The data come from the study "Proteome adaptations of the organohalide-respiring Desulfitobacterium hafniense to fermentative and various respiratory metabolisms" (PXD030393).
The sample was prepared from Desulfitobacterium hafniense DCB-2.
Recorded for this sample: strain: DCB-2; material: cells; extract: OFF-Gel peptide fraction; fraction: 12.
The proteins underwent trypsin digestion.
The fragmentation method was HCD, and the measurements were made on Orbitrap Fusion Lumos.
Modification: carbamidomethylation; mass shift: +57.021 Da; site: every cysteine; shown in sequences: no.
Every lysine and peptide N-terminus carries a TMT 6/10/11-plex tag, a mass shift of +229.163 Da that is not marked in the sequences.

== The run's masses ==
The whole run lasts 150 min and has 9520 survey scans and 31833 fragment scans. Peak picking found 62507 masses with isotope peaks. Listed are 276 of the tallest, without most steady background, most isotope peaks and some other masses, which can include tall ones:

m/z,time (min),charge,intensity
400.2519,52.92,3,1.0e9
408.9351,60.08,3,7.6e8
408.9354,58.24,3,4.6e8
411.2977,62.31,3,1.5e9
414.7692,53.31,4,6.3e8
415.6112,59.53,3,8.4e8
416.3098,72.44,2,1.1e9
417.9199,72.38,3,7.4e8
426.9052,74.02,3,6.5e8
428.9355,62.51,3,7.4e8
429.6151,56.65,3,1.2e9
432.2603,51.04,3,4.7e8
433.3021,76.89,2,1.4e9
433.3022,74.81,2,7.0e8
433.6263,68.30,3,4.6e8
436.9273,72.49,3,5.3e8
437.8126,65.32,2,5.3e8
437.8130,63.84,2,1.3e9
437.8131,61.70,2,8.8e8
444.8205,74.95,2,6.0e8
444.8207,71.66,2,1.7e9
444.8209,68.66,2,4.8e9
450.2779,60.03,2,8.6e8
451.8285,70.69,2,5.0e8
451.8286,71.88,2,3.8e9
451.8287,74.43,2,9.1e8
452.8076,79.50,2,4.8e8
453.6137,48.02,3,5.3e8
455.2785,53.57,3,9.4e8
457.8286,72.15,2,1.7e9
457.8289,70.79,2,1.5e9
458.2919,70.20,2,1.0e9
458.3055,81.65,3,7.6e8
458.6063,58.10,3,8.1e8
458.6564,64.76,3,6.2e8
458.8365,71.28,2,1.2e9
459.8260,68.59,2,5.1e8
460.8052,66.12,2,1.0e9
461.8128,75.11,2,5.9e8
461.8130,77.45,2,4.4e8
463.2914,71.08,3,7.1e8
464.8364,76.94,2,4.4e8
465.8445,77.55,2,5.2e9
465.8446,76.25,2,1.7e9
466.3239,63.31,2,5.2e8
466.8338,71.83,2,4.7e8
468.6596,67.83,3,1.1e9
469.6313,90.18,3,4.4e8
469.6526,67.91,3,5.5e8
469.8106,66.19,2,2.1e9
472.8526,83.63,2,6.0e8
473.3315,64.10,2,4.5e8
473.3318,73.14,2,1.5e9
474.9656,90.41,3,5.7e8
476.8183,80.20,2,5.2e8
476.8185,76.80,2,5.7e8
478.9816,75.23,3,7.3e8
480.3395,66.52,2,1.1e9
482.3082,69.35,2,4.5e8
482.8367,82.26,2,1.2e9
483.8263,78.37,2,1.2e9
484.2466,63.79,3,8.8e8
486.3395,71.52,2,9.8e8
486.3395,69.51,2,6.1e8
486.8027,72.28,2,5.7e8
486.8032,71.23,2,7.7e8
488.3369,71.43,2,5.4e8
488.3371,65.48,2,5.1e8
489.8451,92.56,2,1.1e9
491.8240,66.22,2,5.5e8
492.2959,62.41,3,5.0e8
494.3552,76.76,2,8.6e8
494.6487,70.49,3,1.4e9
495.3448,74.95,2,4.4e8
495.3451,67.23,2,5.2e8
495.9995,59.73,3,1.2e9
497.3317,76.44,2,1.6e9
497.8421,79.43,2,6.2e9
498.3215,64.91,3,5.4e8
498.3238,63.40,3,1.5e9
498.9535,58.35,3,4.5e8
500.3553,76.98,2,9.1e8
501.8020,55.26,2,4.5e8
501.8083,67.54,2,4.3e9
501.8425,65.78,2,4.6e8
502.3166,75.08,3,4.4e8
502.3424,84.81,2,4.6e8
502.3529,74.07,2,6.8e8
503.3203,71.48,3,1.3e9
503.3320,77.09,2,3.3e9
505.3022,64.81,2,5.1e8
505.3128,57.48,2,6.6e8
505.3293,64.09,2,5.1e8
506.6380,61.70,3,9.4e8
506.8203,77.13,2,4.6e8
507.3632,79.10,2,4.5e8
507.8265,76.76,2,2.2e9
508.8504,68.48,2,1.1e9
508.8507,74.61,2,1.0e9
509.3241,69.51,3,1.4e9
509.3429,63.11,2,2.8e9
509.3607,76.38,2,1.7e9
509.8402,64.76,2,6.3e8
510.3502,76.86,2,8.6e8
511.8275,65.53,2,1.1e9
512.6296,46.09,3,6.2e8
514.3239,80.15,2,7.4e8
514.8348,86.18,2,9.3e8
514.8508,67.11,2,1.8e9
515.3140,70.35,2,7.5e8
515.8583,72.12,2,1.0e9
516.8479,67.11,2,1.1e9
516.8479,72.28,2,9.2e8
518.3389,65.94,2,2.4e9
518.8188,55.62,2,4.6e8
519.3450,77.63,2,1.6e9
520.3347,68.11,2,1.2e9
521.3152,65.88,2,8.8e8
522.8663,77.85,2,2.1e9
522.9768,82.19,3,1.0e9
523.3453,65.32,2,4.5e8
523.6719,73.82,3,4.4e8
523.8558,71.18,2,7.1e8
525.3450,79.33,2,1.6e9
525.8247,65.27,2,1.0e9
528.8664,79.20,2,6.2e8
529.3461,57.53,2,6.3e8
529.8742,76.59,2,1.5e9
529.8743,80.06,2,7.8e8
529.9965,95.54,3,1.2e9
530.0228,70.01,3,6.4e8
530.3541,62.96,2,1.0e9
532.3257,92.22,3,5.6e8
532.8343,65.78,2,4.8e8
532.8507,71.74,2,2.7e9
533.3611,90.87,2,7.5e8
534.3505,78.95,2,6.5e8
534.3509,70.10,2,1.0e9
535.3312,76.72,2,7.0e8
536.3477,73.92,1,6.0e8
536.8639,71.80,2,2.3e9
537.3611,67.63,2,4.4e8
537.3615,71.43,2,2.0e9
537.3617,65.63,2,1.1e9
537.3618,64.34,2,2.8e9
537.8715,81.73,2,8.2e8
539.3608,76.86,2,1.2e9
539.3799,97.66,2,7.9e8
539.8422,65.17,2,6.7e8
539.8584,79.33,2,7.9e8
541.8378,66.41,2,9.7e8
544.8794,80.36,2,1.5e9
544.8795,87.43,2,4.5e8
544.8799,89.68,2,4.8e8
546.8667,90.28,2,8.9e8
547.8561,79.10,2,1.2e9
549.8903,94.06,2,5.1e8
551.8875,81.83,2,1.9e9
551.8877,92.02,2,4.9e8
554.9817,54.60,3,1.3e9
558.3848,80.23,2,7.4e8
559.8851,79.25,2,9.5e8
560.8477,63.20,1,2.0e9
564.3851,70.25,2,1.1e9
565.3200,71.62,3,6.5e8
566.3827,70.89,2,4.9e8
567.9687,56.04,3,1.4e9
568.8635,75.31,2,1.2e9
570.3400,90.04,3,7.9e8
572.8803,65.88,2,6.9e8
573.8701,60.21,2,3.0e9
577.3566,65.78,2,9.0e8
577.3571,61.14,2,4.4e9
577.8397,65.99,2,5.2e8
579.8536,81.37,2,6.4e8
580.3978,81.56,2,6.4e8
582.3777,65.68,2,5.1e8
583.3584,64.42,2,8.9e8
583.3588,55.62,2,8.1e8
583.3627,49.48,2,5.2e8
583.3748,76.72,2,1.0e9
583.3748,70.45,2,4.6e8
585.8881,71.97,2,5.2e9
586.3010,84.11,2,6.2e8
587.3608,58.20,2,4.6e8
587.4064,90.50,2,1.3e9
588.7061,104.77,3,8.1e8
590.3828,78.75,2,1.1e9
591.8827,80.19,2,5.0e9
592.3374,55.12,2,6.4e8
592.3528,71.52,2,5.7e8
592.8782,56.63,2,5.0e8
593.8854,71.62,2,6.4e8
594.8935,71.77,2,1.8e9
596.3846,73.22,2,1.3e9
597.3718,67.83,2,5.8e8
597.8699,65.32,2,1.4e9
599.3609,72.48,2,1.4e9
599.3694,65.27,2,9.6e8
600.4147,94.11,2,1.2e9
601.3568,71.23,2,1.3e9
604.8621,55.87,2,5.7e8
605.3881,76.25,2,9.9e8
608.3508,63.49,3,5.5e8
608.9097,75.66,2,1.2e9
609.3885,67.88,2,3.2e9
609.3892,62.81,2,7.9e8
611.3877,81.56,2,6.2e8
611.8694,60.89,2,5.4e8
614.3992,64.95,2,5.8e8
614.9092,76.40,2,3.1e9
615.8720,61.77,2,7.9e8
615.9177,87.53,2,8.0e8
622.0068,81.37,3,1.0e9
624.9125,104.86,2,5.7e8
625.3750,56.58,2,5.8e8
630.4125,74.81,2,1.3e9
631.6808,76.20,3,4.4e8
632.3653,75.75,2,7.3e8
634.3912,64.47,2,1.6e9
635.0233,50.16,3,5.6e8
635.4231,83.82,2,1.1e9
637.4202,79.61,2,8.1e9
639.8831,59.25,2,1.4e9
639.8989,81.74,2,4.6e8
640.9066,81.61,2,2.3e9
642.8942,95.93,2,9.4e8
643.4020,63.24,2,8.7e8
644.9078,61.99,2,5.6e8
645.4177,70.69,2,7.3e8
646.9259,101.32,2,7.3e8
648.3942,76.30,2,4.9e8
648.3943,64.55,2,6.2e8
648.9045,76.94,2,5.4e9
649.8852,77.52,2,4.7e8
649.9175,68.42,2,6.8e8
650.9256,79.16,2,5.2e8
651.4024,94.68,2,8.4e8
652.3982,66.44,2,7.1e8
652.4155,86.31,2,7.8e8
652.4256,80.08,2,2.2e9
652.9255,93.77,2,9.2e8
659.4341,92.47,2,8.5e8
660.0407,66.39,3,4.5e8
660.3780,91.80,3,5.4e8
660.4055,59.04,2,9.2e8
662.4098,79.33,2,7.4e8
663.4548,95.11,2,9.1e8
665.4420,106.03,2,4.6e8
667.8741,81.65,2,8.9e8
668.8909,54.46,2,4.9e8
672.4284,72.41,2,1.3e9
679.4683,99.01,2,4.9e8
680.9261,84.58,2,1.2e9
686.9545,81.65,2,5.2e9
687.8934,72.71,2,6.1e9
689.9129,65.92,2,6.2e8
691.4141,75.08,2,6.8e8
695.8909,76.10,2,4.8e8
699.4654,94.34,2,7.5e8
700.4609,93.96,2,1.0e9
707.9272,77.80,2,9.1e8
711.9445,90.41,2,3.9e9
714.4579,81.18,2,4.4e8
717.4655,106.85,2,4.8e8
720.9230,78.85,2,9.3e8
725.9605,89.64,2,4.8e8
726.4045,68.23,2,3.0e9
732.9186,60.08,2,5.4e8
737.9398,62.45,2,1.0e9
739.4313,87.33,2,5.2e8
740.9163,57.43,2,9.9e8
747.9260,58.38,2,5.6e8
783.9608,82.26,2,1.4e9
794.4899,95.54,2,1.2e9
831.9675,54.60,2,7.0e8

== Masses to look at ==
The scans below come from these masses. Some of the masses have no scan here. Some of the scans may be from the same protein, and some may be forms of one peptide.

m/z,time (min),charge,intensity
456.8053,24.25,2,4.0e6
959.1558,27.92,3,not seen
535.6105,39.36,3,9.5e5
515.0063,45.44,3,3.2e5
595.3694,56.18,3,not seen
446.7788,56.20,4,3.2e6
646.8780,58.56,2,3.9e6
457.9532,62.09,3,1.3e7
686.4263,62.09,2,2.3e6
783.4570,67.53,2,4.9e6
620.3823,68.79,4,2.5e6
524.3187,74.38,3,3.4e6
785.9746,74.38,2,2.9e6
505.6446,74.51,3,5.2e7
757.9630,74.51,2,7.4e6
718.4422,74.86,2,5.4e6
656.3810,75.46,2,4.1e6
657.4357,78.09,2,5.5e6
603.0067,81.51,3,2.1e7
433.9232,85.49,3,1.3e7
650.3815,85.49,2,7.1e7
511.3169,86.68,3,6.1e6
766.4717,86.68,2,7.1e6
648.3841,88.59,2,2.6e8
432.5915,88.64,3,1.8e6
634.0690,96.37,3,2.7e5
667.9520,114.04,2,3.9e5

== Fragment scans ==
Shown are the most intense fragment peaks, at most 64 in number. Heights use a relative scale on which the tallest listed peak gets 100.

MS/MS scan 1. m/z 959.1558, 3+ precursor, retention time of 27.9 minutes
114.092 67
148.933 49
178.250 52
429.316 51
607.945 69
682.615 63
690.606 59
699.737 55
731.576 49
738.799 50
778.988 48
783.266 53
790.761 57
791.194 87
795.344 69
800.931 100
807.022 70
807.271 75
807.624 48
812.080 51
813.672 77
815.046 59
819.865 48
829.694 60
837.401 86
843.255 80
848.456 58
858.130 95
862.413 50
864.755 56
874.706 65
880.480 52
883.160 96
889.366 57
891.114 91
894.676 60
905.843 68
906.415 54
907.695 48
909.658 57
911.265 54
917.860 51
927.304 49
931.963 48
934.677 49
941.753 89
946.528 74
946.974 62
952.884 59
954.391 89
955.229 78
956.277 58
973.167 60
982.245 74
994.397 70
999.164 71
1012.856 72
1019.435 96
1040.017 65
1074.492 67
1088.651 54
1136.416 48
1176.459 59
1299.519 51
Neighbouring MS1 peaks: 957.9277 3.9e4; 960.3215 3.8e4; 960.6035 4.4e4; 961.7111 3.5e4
Shortlist: unknown

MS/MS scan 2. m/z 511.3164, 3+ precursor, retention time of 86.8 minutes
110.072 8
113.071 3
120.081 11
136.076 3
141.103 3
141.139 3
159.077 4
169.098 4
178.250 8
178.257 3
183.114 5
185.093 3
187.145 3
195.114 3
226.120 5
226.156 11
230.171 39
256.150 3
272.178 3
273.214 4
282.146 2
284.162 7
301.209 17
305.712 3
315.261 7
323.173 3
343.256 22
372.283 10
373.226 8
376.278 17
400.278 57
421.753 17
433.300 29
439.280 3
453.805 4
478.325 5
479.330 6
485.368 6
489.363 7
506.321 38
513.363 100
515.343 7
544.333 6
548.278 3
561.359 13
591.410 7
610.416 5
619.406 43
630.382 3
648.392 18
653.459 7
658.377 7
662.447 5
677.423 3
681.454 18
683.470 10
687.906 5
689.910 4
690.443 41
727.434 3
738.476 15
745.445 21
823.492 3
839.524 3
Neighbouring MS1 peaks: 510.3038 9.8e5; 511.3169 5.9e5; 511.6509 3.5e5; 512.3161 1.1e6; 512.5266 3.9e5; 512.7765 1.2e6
Shortlist:
  LYLAPPSQGK (high)
Source protein: Rqc2 homolog RqcH (rqcH, B8FSE3)
Labelled peaks: Imm-Y = 136.076, int. AP-CO = 141.103, int. AP = 169.098, int. PS = 185.093, int. PP = 195.114, tag ion = 230.171, int. PPS = 282.146, a1 = 315.261, b1 = 343.256, y5++ = 373.226, y1 = 376.278, y6++ = 421.753, y2 = 433.300, a2 = 478.325, b2 = 506.321, y3-NH3 = 544.333, y3 = 561.359, a3 = 591.410, b3 = 619.406, y4-H2O = 630.382, y4 = 648.392, a4 = 662.447, b4 = 690.443, y5-H2O = 727.434, y5 = 745.445

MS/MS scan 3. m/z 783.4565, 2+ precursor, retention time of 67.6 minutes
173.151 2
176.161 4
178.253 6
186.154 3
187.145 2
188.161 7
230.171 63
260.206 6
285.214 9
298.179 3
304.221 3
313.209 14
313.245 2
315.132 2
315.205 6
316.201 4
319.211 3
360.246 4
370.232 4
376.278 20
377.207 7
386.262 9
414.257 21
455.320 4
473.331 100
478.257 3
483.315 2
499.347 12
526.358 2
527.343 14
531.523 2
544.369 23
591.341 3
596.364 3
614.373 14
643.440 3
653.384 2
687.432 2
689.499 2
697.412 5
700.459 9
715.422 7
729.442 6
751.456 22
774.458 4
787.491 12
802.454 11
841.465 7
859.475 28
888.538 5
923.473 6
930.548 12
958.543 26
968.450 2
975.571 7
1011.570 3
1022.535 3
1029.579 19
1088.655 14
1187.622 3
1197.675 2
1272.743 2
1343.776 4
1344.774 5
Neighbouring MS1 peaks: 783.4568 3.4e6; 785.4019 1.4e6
Shortlist:
  M(ox)TISTSGVAPK (high)
Source protein: Probable dual-specificity RNA methyltransferase RlmN (rlmN, B8FS78)
Labelled peaks: tag ion = 230.171, y1 = 376.278, b1 = 377.207, b2-CH4SO = 414.257, y2-H2O = 455.320, y2 = 473.331, b2 = 478.257, y3-H2O = 526.358, y3-NH3 = 527.343, y3 = 544.369, b3 = 591.341, b4-CH4SO = 614.373, y4 = 643.440, y5 = 700.459, b5-CH4SO = 715.422, precursor-CH4SO++ = 751.456, precursor-H2O++ = 774.458, y6 = 787.491, b6-CH4SO = 802.454, b7-CH4SO = 859.475, y7 = 888.538, b7 = 923.473, y8-NH3 = 958.543, y8 = 975.571, b8 = 1022.535, b9-CH4SO = 1029.579, y9 = 1088.655

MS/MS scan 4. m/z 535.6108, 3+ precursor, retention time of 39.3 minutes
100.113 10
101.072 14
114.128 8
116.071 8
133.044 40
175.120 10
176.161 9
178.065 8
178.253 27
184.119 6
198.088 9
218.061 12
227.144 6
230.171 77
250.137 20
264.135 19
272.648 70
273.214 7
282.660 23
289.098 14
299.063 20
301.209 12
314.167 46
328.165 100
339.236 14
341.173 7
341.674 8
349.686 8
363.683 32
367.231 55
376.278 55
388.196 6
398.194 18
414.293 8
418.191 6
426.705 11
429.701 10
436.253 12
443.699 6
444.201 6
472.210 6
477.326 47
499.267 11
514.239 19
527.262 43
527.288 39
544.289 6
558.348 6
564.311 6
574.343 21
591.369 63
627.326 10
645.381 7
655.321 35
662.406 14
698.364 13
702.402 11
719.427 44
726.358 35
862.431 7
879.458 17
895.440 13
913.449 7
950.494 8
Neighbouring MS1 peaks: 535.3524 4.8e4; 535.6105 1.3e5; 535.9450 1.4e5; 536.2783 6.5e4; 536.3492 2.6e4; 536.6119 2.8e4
Shortlist:
  HCQACGANTK (high)
Source protein: DZANK-type domain-containing protein (Dhaf_3401, B8FPI7)
Labelled peaks: Imm-Q = 101.072, Imm-C(cam) = 133.044, b1++ = 184.119, int. CG = 218.061, tag ion = 230.171, b2++ = 264.135, int. CQ = 289.098, b3++ = 328.165, a1 = 339.236, b4++ = 363.683, b1 = 367.231, y1 = 376.278, b5++ = 443.699, b5++ isotope = 444.201, b6++ = 472.210, y2 = 477.326, a2 = 499.267, b2 = 527.262, y3-NH3 = 574.343, y3 = 591.369, a3 = 627.326, y4-NH3 = 645.381, b3 = 655.321, y4 = 662.406, a4 = 698.364, y5-NH3 = 702.402, y5 = 719.427, b4 = 726.358, y6-NH3 = 862.431, y6 = 879.458, y7 = 950.494

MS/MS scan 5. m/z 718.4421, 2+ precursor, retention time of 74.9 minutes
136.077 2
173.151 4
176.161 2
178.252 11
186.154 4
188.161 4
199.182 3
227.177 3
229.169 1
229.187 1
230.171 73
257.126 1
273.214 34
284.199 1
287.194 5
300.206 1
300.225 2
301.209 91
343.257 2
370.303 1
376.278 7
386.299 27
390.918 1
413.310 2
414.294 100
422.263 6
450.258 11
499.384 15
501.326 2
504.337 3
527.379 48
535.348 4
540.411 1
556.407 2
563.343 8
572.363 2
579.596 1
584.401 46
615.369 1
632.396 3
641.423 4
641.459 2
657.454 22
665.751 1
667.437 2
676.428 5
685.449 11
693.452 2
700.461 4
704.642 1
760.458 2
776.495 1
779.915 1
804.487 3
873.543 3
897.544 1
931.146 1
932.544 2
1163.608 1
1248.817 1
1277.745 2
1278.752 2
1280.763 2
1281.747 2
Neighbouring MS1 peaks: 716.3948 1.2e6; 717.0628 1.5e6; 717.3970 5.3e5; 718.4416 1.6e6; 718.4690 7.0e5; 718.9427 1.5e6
Shortlist:
  GYLLQQQK (fairly high)
Source protein: DNA topoisomerase (Dhaf_3236, B8G1K2)
Labelled peaks: Imm-Y = 136.077, tag ion = 230.171, b1 = 287.194, y1 = 376.278, a2 = 422.263, b2 = 450.258, y2 = 504.337, a3 = 535.348, b3 = 563.343, y3-NH3 = 615.369, y3 = 632.396, b4 = 676.428, y4 = 760.458, a5 = 776.495, b5 = 804.487, y5 = 873.543, b6 = 932.544

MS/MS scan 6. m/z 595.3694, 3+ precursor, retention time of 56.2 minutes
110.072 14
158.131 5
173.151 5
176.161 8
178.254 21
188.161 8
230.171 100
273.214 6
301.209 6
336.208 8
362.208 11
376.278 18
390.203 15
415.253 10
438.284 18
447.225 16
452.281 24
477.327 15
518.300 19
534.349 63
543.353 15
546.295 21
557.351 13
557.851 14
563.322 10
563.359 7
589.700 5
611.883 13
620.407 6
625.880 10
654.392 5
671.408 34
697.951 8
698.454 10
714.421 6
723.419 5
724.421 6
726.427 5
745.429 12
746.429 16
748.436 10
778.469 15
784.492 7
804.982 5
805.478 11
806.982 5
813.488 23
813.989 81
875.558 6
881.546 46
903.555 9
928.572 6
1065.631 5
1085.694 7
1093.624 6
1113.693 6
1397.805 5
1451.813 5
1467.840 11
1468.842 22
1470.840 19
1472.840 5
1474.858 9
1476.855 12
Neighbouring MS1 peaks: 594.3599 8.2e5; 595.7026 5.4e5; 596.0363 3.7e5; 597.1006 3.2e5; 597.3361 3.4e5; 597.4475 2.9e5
Shortlist:
  CGVKPLHGTK (high)
Source protein: DZANK-type domain-containing protein (Dhaf_3401, B8FPI7)
Labelled peaks: Imm-H = 110.072, tag ion = 230.171, y4++ = 336.208, a1 = 362.208, y1 = 376.278, b1 = 390.203, b2 = 447.225, b4++ = 452.281, y2 = 477.327, a3 = 518.300, y3 = 534.349, b3 = 546.295, b6++ = 557.351, b6++ isotope = 557.851, precursor-NH3+++ = 589.700, b7++ = 625.880, b8++ = 654.392, y4 = 671.408, y9++ = 697.951, y9++ isotope = 698.454, y5 = 784.492, a4 = 875.558, y6 = 881.546, b4 = 903.555, a6 = 1085.694, b6 = 1113.693

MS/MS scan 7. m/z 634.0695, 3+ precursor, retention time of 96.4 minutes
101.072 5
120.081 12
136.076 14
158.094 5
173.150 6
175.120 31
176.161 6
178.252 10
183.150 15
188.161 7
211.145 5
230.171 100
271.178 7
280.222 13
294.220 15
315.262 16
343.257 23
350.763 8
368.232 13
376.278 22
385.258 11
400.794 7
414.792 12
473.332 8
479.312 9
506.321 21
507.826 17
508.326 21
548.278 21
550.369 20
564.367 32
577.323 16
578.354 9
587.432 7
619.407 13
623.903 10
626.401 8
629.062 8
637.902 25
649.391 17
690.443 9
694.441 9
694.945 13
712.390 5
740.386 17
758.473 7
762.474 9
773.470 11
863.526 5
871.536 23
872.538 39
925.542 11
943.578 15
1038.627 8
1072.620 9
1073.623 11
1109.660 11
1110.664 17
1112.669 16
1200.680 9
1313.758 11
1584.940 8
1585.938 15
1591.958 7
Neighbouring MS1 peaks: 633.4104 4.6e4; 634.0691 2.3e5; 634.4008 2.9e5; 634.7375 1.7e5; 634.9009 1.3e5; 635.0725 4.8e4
Shortlist:
  KLQEGLFLQPLR (high)
Source protein: Probable dual-specificity RNA methyltransferase RlmN (rlmN, B8FS78)
Labelled peaks: Imm-Q = 101.072, Imm-F = 120.081, y1-NH3 = 158.094, y1 = 175.120, tag ion = 230.171, y2-NH3 = 271.178, b1++ = 294.220, b2++ = 350.763, y3-NH3 = 368.232, y3 = 385.258, b3++ = 414.792, b4++ = 479.312, b5++ = 507.826, b5++ isotope = 508.326, b6++ = 564.367, b1 = 587.432, y5 = 626.401, b7++ = 637.902, b8++ = 694.441, b8++ isotope = 694.945, b9++ = 758.473, y6 = 773.470, y8 = 943.578, y9 = 1072.620, y9 isotope = 1073.623, y10 = 1200.680, y11 = 1313.758

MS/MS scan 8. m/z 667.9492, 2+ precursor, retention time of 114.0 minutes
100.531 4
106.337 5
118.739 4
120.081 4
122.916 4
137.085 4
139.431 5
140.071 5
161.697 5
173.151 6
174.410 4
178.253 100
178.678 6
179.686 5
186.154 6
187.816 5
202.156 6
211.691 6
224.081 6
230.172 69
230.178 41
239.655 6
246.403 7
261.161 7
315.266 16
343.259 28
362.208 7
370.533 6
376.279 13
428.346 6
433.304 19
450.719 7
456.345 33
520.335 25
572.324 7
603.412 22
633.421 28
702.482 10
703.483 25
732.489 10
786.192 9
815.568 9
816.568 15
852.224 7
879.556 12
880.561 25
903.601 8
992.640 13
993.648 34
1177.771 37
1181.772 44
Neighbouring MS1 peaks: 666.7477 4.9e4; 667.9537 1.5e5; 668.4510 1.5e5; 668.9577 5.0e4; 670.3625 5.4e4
Shortlist:
  IIFVLSGK (high)
Source protein: Transcriptional regulator, Crp/Fnr family (Dhaf_0687, B8FVW5)
Labelled peaks: Imm-F = 120.081, tag ion = 230.172, a1 = 315.266, b1 = 343.259, y1 = 376.279, a2 = 428.346, y2 = 433.304, b2 = 456.345, y3 = 520.335, b3 = 603.412, y4 = 633.421, b4 = 702.482, y5 = 732.489, b5 = 815.568, y6 = 879.556, y7 = 992.640

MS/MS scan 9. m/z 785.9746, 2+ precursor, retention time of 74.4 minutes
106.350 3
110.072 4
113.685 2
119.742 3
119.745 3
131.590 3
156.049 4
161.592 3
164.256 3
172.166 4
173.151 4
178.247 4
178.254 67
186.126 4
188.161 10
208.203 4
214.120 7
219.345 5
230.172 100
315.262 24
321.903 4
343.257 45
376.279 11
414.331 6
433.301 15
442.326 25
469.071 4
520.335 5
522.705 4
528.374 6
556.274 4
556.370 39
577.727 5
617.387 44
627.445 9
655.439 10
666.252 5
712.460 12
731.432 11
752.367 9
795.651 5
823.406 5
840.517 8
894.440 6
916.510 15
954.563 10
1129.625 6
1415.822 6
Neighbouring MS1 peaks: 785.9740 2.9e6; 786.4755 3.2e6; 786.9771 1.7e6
Shortlist:
  LVNVGQNPSGK (high)
Source protein: DNA repair protein RecO (recO, B8FUK8)
Labelled peaks: int. VN-CO = 186.126, int. VN = 214.120, tag ion = 230.172, a1 = 315.262, b1 = 343.257, y1 = 376.279, a2 = 414.331, y2 = 433.301, b2 = 442.326, y3 = 520.335, a3 = 528.374, b3 = 556.370, y4 = 617.387, a4 = 627.445, b4 = 655.439, b5 = 712.460, y5 = 731.432, b6 = 840.517, y7 = 916.510, b7 = 954.563, y9 = 1129.625

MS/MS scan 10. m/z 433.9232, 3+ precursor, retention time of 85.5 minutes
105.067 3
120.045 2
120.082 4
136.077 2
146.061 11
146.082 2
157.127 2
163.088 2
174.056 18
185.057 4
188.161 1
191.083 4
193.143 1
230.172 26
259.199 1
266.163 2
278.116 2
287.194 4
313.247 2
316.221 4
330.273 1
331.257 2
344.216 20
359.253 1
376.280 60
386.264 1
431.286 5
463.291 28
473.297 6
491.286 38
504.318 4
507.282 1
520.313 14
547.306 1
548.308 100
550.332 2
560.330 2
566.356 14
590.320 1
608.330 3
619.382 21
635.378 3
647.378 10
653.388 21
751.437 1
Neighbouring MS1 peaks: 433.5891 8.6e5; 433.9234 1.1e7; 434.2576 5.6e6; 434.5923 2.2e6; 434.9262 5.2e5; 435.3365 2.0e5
Shortlist:
  GGFGVSW(kyn)K (fairly high)
Source protein: Ferredoxin-like protein (Dhaf_2773, B8FX78)
Labelled peaks: Imm-F = 120.082, tag ion = 230.172, a1 = 259.199, int. SW(kyn) = 278.116, b1 = 287.194, a2 = 316.221, b2 = 344.216, y1-NH3 = 359.253, y1 = 376.280, a3 = 463.291, b3 = 491.286, a4 = 520.313, b4 = 548.308, y2 = 566.356, a5 = 619.382, y3-H2O = 635.378, b5 = 647.378, y3 = 653.388

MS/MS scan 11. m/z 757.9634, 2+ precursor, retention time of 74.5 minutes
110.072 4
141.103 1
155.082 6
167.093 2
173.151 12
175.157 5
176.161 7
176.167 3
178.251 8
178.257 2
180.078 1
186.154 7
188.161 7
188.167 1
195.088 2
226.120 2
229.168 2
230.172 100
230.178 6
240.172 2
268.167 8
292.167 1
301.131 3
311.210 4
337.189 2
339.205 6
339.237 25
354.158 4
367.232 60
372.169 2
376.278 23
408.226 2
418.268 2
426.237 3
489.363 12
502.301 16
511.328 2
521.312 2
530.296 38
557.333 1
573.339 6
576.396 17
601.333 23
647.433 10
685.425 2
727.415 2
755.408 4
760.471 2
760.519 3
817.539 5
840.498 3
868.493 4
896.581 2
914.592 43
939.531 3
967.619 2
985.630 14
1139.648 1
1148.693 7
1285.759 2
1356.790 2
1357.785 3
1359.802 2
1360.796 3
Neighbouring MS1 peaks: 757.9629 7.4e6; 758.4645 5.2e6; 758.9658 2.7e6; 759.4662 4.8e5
Shortlist:
  HYAPGLASLK (high)
Source protein: Histone deacetylase superfamily (Dhaf_2733, B8FWE7)
Labelled peaks: Imm-H = 110.072, int. PG = 155.082, int. APG = 226.120, tag ion = 230.172, int. PGL = 268.167, int. APGL = 339.205, a1 = 339.237, b1 = 367.232, y1 = 376.278, int. PGLAS = 426.237, y2 = 489.363, a2 = 502.301, b2 = 530.296, a3 = 573.339, y3 = 576.396, b3 = 601.333, y4 = 647.433, a5 = 727.415, b5 = 755.408, y5 = 760.519, y6 = 817.539, a6 = 840.498, b6 = 868.493, y7-H2O = 896.581, y7 = 914.592, b7 = 939.531, y8-H2O = 967.619, y8 = 985.630, b9 = 1139.648, y9 = 1148.693

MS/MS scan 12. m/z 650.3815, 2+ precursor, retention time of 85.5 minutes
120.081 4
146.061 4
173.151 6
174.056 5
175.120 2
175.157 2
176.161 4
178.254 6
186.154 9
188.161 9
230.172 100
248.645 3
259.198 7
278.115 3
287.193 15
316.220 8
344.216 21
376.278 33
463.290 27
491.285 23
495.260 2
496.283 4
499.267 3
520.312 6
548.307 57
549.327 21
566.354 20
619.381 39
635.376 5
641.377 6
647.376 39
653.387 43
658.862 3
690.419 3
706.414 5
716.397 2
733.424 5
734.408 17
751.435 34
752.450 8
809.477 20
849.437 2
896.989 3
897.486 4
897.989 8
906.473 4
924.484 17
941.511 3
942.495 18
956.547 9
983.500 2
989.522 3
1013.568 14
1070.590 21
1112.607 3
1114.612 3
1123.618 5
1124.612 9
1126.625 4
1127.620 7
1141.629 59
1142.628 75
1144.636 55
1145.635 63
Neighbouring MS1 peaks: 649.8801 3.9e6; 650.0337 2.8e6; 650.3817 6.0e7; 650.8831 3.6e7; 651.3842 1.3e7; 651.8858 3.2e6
The same neutral mass as scan 10, at another charge and at about the same time. Recurring here: scan 10's b1, b2, b3, b4, b5, y1, y2 and y3.
Shortlist:
  GGFGVSW(kyn)K (fairly high)
Source protein: Ferredoxin-like protein (Dhaf_2773, B8FX78)
Labelled peaks: Imm-F = 120.081, tag ion = 230.172, a1 = 259.198, int. SW(kyn) = 278.115, b1 = 287.193, a2 = 316.220, b2 = 344.216, y1 = 376.278, a3 = 463.290, b3 = 491.285, a4 = 520.312, b4 = 548.307, y2-NH3 = 549.327, y2 = 566.354, a5 = 619.381, y3-H2O = 635.376, precursor-H2O++ = 641.377, b5 = 647.376, y3 = 653.387, a6 = 706.414, b6-H2O = 716.397, b6 = 734.408, y4 = 752.450, y5 = 809.477, b7-H2O = 906.473, b7 = 924.484, y6 = 956.547, y7 = 1013.568

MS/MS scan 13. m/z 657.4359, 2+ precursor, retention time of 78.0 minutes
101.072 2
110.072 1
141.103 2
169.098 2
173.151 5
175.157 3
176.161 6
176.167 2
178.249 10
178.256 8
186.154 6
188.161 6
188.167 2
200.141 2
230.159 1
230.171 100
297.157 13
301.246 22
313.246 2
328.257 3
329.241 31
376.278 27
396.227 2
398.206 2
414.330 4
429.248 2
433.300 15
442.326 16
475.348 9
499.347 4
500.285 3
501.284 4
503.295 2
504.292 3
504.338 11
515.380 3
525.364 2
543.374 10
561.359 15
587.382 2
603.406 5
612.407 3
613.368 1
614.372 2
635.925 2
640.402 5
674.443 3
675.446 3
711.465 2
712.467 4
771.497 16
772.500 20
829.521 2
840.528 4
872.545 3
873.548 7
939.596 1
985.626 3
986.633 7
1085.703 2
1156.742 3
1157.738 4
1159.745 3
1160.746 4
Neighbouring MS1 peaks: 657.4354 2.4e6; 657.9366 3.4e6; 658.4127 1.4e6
Shortlist:
  VLTPAQVK (high)
Source protein: DNA topoisomerase (Dhaf_3236, B8G1K2)
Labelled peaks: Imm-Q = 101.072, tag ion = 230.171, int. PAQ = 297.157, a1 = 301.246, b1 = 329.241, y1 = 376.278, int. PAQV = 396.227, int. TPAQ = 398.206, a2 = 414.330, b2 = 442.326, y2 = 475.348, a3 = 515.380, b3-H2O = 525.364, b3 = 543.374, y3 = 603.406, y4 = 674.443, b5 = 711.465, y5 = 771.497, y6 = 872.545, y7 = 985.626

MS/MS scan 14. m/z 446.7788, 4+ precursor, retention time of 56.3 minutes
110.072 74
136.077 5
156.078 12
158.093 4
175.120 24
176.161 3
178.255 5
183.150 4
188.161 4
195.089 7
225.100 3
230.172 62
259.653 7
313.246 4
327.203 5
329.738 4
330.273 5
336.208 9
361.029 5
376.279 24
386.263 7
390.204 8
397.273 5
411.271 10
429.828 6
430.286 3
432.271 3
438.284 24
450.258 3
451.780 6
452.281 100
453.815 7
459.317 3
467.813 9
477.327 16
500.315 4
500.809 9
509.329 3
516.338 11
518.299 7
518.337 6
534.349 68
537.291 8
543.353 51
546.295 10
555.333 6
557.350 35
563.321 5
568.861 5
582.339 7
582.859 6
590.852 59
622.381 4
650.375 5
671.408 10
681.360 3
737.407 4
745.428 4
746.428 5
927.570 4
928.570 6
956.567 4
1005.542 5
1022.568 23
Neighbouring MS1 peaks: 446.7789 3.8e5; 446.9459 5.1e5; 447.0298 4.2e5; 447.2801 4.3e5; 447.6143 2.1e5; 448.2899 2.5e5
The same neutral mass as scan 6, in a different charge state and at about the same time. Recurring here: that scan's b3, b4++, b6++, y1, y2, y3, y4 and y4++.
Shortlist:
  CGVKPLHGTK (high)
Source protein: DZANK-type domain-containing protein (Dhaf_3401, B8FPI7)
Labelled peaks: Imm-H = 110.072, int. HG = 195.089, tag ion = 230.172, y4-H2O++ = 327.203, y4++ = 336.208, y1 = 376.279, b1 = 390.204, y6-H2O++ = 432.271, b4++ = 452.281, y2-H2O = 459.317, y2 = 477.327, b5++ = 500.809, y3-H2O = 516.338, a3 = 518.299, y3 = 534.349, b3 = 546.295, b6++ = 557.350, y4 = 671.408

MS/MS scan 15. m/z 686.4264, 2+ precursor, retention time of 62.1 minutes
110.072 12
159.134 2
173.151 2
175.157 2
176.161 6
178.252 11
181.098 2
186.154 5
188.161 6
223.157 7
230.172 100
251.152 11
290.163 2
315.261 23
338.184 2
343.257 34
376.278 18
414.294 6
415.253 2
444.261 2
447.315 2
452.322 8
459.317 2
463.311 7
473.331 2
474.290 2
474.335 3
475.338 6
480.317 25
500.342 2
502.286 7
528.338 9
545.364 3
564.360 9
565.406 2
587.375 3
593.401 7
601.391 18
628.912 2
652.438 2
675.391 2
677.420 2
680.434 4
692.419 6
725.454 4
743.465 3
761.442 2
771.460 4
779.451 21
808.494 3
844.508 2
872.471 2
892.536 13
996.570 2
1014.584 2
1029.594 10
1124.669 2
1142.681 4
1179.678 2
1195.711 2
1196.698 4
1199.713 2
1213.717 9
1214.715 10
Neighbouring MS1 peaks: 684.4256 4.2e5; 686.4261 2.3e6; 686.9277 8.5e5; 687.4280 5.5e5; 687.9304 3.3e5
Shortlist:
  LHLSQTSK (high)
Source protein: Rqc2 homolog RqcH (rqcH, B8FSE3)
Labelled peaks: Imm-H = 110.072, int. HL-CO = 223.157, tag ion = 230.172, int. HL = 251.152, a1 = 315.261, int. HLS = 338.184, b1 = 343.257, y1 = 376.278, a2 = 452.322, y2 = 463.311, b2 = 480.317, y3 = 564.360, a3 = 565.406, b3 = 593.401, a4 = 652.438, y4-NH3 = 675.391, precursor-H2O++ = 677.420, b4 = 680.434, y4 = 692.419, y5-H2O = 761.442, y5 = 779.451, b5 = 808.494, y6 = 892.536, b7 = 996.570, y7 = 1029.594

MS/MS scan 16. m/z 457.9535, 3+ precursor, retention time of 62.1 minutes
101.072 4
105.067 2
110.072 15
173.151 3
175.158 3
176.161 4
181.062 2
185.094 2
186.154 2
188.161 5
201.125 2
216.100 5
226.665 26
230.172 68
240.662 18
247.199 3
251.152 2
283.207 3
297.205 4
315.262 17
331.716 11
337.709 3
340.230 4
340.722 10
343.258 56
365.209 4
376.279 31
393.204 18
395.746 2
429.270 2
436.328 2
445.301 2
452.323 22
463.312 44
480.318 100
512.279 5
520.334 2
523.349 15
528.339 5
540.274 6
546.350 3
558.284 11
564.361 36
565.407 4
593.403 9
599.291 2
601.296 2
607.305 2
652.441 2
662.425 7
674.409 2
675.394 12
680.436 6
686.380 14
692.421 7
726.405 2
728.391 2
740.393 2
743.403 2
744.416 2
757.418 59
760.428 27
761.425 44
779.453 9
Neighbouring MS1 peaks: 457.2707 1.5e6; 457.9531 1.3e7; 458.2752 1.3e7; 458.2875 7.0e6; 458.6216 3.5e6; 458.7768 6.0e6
The same neutral mass as scan 15, in a different charge state and at about the same time. Recurring here: that scan's b2, b3, b4, y1, y2, y3, y4 and y5.
Shortlist:
  LHLSQTSK (high)
Source protein: Rqc2 homolog RqcH (rqcH, B8FSE3)
Labelled peaks: Imm-Q = 101.072, Imm-H = 110.072, int. LS = 201.125, int. SQ = 216.100, tag ion = 230.172, b2++ = 240.662, int. HL = 251.152, b3++ = 297.205, a1 = 315.262, b4-H2O++ = 331.716, y4-H2O++ = 337.709, b4++ = 340.722, b1 = 343.258, y1 = 376.279, b5-H2O++ = 395.746, y2-H2O = 445.301, a2 = 452.323, y2 = 463.312, b2 = 480.318, y3-H2O = 546.350, y3 = 564.361, a3 = 565.407, b3 = 593.403, a4 = 652.441, b4-H2O = 662.425, y4-H2O = 674.409, y4-NH3 = 675.394, b4 = 680.436, y4 = 692.421, y5 = 779.453

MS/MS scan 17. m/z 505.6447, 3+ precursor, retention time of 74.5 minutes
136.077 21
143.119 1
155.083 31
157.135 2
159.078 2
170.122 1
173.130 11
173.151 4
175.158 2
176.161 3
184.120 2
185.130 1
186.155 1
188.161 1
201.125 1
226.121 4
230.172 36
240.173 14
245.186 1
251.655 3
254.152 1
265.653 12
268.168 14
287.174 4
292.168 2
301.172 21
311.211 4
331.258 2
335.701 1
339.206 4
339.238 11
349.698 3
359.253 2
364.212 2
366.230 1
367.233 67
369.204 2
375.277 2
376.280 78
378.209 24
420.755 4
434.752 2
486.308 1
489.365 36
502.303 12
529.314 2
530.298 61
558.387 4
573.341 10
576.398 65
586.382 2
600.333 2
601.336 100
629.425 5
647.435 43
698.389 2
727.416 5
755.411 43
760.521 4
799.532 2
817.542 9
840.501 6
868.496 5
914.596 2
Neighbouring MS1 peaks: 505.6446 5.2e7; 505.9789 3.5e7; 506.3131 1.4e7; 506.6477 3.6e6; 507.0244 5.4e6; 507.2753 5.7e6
The same neutral mass as scan 11, in a different charge state and at about the same time. Shared peaks include that scan's b6, y1, y2, y3, y4, y5, y6 and y7.
Shortlist:
  HYAPGLASLK (high)
Source protein: Histone deacetylase superfamily (Dhaf_2733, B8FWE7)
Labelled peaks: Imm-Y = 136.077, int. PG = 155.083, int. LA-CO = 157.135, int. AS = 159.078, int. SL-CO = 173.130, b1++ = 184.120, int. LA = 185.130, int. SL = 201.125, int. APG = 226.121, tag ion = 230.172, y2++ = 245.186, b2++ = 265.653, int. PGL = 268.168, b3-H2O++ = 292.168, b3++ = 301.172, int. APGL = 339.206, a1 = 339.238, b4++ = 349.698, y1-NH3 = 359.253, b1 = 367.233, b5-H2O++ = 369.204, y1 = 376.280, b5++ = 378.209, b6++ = 434.752, y2 = 489.365, a2 = 502.303, b2 = 530.298, y3-H2O = 558.387, a3 = 573.341, y3 = 576.398, b3 = 601.336, y4-H2O = 629.425, y4 = 647.435, b4 = 698.389, a5 = 727.416, b5 = 755.411, y5 = 760.521, y6-H2O = 799.532, y6 = 817.542, a6 = 840.501, b6 = 868.496, y7 = 914.596

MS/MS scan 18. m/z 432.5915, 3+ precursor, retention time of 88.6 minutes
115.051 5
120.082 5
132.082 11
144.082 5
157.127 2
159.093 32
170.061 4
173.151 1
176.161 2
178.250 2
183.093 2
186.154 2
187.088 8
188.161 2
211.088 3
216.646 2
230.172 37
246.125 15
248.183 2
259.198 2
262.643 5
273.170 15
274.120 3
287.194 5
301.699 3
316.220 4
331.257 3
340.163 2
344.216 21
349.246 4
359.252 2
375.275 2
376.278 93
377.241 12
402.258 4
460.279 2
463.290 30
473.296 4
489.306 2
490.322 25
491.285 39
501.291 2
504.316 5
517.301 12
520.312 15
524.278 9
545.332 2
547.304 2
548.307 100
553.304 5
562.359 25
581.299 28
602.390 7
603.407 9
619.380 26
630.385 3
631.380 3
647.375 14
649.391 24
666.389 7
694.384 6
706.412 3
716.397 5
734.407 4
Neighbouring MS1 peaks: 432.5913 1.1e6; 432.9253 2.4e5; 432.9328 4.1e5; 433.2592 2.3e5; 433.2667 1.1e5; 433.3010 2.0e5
Compared with scan 10, this peptide measures about 4.00 Da lighter. The peaks in common include that scan's b1, b2, b3, b4, b5 and y1. Shifted by that mass: that scan's y2 to 562.359, y3 to 649.391.
Shortlist:
  GGFGVSWK (high)
Source protein: Ferredoxin-like protein (Dhaf_2773, B8FX78)
Labelled peaks: Imm-F = 120.082, Imm-W = 159.093, tag ion = 230.172, int. SW-CO = 246.125, a1 = 259.198, y2-NH3++ = 273.170, int. SW = 274.120, b1 = 287.194, a2 = 316.220, b2 = 344.216, y1-NH3 = 359.252, y1 = 376.278, a3 = 463.290, b3 = 491.285, a4 = 520.312, y2-NH3 = 545.332, b4 = 548.307, y2 = 562.359, a5 = 619.380, y3-H2O = 631.380, b5 = 647.375, y3 = 649.391, a6 = 706.412, b6-H2O = 716.397, b6 = 734.407

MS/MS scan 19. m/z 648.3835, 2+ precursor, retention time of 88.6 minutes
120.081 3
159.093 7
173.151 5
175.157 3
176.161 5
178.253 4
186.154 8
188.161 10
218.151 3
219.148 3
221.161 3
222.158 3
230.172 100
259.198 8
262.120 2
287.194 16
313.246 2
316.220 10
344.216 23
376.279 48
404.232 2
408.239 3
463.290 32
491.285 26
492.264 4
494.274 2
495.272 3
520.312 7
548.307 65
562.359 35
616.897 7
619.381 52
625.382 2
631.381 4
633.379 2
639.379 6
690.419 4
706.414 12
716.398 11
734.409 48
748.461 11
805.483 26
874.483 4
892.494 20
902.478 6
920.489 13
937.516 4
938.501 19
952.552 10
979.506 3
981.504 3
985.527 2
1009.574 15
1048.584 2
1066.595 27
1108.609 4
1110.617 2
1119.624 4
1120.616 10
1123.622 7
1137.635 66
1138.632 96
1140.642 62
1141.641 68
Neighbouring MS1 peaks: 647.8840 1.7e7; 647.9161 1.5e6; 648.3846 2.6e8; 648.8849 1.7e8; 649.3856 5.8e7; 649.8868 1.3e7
The same neutral mass as scan 18, in a different charge state and at about the same time. Shared peaks include that scan's b1, b2, b3, b4, b6, y1 and y2.
Shortlist:
  GGFGVSWK (high)
Source protein: Ferredoxin-like protein (Dhaf_2773, B8FX78)
Labelled peaks: Imm-F = 120.081, Imm-W = 159.093, tag ion = 230.172, a1 = 259.198, int. GFG = 262.120, b1 = 287.194, a2 = 316.220, b2 = 344.216, y1 = 376.279, a3 = 463.290, b3 = 491.285, a4 = 520.312, b4 = 548.307, y2 = 562.359, y3-H2O = 631.381, precursor-H2O++ = 639.379, a6 = 706.414, b6-H2O = 716.398, b6 = 734.409, y4 = 748.461, y5 = 805.483, a7 = 892.494, b7-H2O = 902.478, b7 = 920.489, y6 = 952.552, y7 = 1009.574

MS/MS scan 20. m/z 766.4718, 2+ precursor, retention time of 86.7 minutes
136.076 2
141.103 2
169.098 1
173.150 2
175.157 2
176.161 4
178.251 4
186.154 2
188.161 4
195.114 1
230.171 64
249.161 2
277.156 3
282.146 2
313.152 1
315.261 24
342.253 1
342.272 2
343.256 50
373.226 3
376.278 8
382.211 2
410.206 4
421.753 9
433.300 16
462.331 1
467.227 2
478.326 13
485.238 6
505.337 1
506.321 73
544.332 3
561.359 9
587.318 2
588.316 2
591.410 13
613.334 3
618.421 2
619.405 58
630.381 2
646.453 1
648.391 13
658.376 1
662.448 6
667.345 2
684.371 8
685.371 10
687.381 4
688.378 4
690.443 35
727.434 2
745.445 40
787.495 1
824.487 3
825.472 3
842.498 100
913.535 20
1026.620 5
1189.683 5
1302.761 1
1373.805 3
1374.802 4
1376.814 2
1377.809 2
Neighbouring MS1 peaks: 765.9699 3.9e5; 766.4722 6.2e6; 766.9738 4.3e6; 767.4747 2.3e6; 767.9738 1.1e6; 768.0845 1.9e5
The same neutral mass as scan 2, at another charge and at about the same time. The peaks in common include scan 2's b4, y1, y2, y3, y4, y5, y5++ and y6++.
Shortlist:
  LYLAPPSQGK (high)
Source protein: Rqc2 homolog RqcH (rqcH, B8FSE3)
Labelled peaks: Imm-Y = 136.076, int. AP-CO = 141.103, int. AP = 169.098, int. PP = 195.114, tag ion = 230.171, int. YL-CO = 249.161, int. YL = 277.156, int. PPS = 282.146, int. PSQ = 313.152, a1 = 315.261, b1 = 343.256, y5++ = 373.226, y1 = 376.278, int. PPSQ = 410.206, y6++ = 421.753, y2 = 433.300, int. PPSQG = 467.227, a2 = 478.326, b2 = 506.321, y3-NH3 = 544.332, y3 = 561.359, a3 = 591.410, b3 = 619.405, y4-H2O = 630.381, y4 = 648.391, a4 = 662.448, b4 = 690.443, y5-H2O = 727.434, y5 = 745.445, b5 = 787.495, y6-H2O = 824.487, y6-NH3 = 825.472, y6 = 842.498, y7 = 913.535, y8 = 1026.620, y9 = 1189.683

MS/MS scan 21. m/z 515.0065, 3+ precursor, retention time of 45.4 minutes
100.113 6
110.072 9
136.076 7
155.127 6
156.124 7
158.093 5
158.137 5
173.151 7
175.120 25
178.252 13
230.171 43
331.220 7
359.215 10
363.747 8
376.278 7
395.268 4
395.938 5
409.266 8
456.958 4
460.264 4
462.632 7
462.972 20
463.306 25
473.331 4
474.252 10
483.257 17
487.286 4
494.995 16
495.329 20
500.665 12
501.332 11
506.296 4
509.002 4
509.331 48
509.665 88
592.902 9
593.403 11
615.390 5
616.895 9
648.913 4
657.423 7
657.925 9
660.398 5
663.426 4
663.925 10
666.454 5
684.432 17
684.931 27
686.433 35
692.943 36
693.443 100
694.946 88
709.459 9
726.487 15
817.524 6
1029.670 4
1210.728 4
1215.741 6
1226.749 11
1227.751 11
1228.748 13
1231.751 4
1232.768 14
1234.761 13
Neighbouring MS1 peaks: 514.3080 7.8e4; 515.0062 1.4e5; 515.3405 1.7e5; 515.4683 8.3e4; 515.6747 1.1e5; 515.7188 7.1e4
Shortlist:
  ETKPPKR (fairly high)
Source protein: DNA topoisomerase (Dhaf_3236, B8G1K2)
Labelled peaks: y1-NH3 = 158.093, y1 = 175.120, tag ion = 230.171, a1 = 331.220, b1 = 359.215, y4++ = 363.747, b3++ = 409.266, b2 = 460.264, precursor-H2O+++ = 509.002, precursor-NH3+++ = 509.331, precursor-NH3+++ isotope = 509.665, y6++ = 592.902, y6++ isotope = 593.403, y4-NH3 = 709.459, y4 = 726.487, b3 = 817.524

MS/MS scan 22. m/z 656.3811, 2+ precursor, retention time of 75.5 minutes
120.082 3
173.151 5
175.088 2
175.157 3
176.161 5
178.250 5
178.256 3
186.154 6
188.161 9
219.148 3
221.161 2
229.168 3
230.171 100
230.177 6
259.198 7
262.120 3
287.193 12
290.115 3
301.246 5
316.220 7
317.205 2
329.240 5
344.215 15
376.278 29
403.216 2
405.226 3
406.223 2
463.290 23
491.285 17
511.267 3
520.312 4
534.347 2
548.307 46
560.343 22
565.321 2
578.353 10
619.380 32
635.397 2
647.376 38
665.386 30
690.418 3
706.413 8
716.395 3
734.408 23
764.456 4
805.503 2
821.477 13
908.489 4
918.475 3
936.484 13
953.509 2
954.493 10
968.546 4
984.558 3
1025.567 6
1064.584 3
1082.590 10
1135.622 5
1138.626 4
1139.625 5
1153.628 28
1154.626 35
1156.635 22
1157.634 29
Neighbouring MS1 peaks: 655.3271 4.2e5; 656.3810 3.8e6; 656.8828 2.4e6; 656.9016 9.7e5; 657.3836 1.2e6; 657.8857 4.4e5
Against scan 18, this peptide measures about 15.99 Da heavier. The peaks in common include that scan's b1, b2, b3, b4, b5, b6 and y1. Shifted by that mass: scan 18's y2 to 578.353, y3 to 665.386.
Shortlist:
  GGFGVSW(ox)K (fairly high)
Source protein: Ferredoxin-like protein (Dhaf_2773, B8FX78)
Labelled peaks: Imm-F = 120.082, tag ion = 230.171, a1 = 259.198, int. GFG = 262.120, b1 = 287.193, int. SW(ox) = 290.115, a2 = 316.220, b2 = 344.215, y1 = 376.278, a3 = 463.290, b3 = 491.285, a4 = 520.312, b4 = 548.307, y2-H2O = 560.343, y2 = 578.353, a5 = 619.380, b5 = 647.376, y3 = 665.386, a6 = 706.413, b6-H2O = 716.395, b6 = 734.408, y4 = 764.456, y5 = 821.477, a7 = 908.489, b7-H2O = 918.475, b7 = 936.484, y6 = 968.546, y7 = 1025.567

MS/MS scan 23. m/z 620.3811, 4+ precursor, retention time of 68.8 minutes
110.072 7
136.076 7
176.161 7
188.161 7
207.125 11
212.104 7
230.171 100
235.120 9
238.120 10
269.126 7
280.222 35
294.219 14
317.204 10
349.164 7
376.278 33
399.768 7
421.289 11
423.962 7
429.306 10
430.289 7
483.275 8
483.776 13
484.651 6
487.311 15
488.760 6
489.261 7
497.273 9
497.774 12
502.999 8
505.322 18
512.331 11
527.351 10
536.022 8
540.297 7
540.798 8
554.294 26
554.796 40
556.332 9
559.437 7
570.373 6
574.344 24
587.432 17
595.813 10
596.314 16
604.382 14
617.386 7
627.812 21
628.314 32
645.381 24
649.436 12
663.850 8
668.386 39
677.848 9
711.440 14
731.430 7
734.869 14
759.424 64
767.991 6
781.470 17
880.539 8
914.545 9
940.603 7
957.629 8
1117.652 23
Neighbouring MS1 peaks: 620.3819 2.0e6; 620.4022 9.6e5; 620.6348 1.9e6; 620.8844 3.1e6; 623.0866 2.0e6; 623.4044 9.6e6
Shortlist:
  KPNAAKPGM(ox)VIYEK (high)
Source protein: Rqc2 homolog RqcH (rqcH, B8FSE3)
Labelled peaks: Imm-Y = 136.076, tag ion = 230.171, b1++ = 294.219, y1 = 376.278, b3++ = 399.768, b8+++ = 484.651, y2-H2O = 487.311, y2 = 505.322, a1 = 559.437, b1 = 587.432, b11+++ = 604.382, b6++ = 649.436, y3 = 668.386, int. PNAAK = 711.440, y4 = 781.470, y5 = 880.539, b5 = 940.603, y8-CH4SO = 1117.652

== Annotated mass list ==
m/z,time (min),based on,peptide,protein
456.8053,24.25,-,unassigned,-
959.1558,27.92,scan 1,unassigned,-
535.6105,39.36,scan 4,HCQACGANTK,DZANK-type domain-containing protein (B8FPI7)
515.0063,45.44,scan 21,ETKPPKR,DNA topoisomerase (B8G1K2)
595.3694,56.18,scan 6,CGVKPLHGTK,DZANK-type domain-containing protein (B8FPI7)
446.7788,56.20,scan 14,CGVKPLHGTK,DZANK-type domain-containing protein (B8FPI7)
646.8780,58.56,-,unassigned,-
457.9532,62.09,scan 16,LHLSQTSK,rqcH
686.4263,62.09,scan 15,LHLSQTSK,rqcH
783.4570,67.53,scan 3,M(ox)TISTSGVAPK,rlmN
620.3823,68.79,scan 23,KPNAAKPGM(ox)VIYEK,rqcH
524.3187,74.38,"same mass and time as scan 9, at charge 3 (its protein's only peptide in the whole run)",LVNVGQNPSGK,recO (rests on one peptide)
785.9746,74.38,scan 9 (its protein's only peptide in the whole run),LVNVGQNPSGK,recO (rests on one peptide)
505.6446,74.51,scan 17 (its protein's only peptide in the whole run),HYAPGLASLK,Histone deacetylase superfamily (B8FWE7) (rests on one peptide)
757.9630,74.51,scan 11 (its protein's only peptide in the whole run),HYAPGLASLK,Histone deacetylase superfamily (B8FWE7) (rests on one peptide)
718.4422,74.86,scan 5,GYLLQQQK,DNA topoisomerase (B8G1K2)
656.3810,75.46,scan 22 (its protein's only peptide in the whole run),GGFGVSW(ox)K,Ferredoxin-like protein (B8FX78) (rests on one peptide)
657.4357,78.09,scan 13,VLTPAQVK,DNA topoisomerase (B8G1K2)
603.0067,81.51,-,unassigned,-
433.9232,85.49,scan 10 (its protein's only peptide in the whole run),GGFGVSW(kyn)K,Ferredoxin-like protein (B8FX78) (rests on one peptide)
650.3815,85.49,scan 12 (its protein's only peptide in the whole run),GGFGVSW(kyn)K,Ferredoxin-like protein (B8FX78) (rests on one peptide)
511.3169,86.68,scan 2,LYLAPPSQGK,rqcH
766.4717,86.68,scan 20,LYLAPPSQGK,rqcH
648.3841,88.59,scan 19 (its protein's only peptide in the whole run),GGFGVSWK,Ferredoxin-like protein (B8FX78) (rests on one peptide)
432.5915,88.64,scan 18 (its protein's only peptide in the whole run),GGFGVSWK,Ferredoxin-like protein (B8FX78) (rests on one peptide)
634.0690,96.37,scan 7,KLQEGLFLQPLR,rlmN
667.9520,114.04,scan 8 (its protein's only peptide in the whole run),IIFVLSGK,"Transcriptional regulator, Crp/Fnr family (B8FVW5) (rests on one peptide)"

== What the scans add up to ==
- Scans 2, 15, 16, 20 and 23: 3 peptides of Rqc2 homolog RqcH (rqcH, B8FSE3). These scans cover residues 59-66, 161-170 and 614-627 of its 652 residues.
- Scans 3 and 7: 2 peptides of Probable dual-specificity RNA methyltransferase RlmN (rlmN, B8FS78). These scans cover residues 59-70 and 201-211 of its 357 residues.
- Scans 4, 6 and 14: 2 peptides of DZANK-type domain-containing protein (Dhaf_3401, B8FPI7). These scans cover residues 20-39 of its 127 residues.
- Scans 5, 13 and 21: 3 peptides of DNA topoisomerase (Dhaf_3236, B8G1K2). These scans cover residues 493-499, 547-554 and 721-728 of its 777 residues.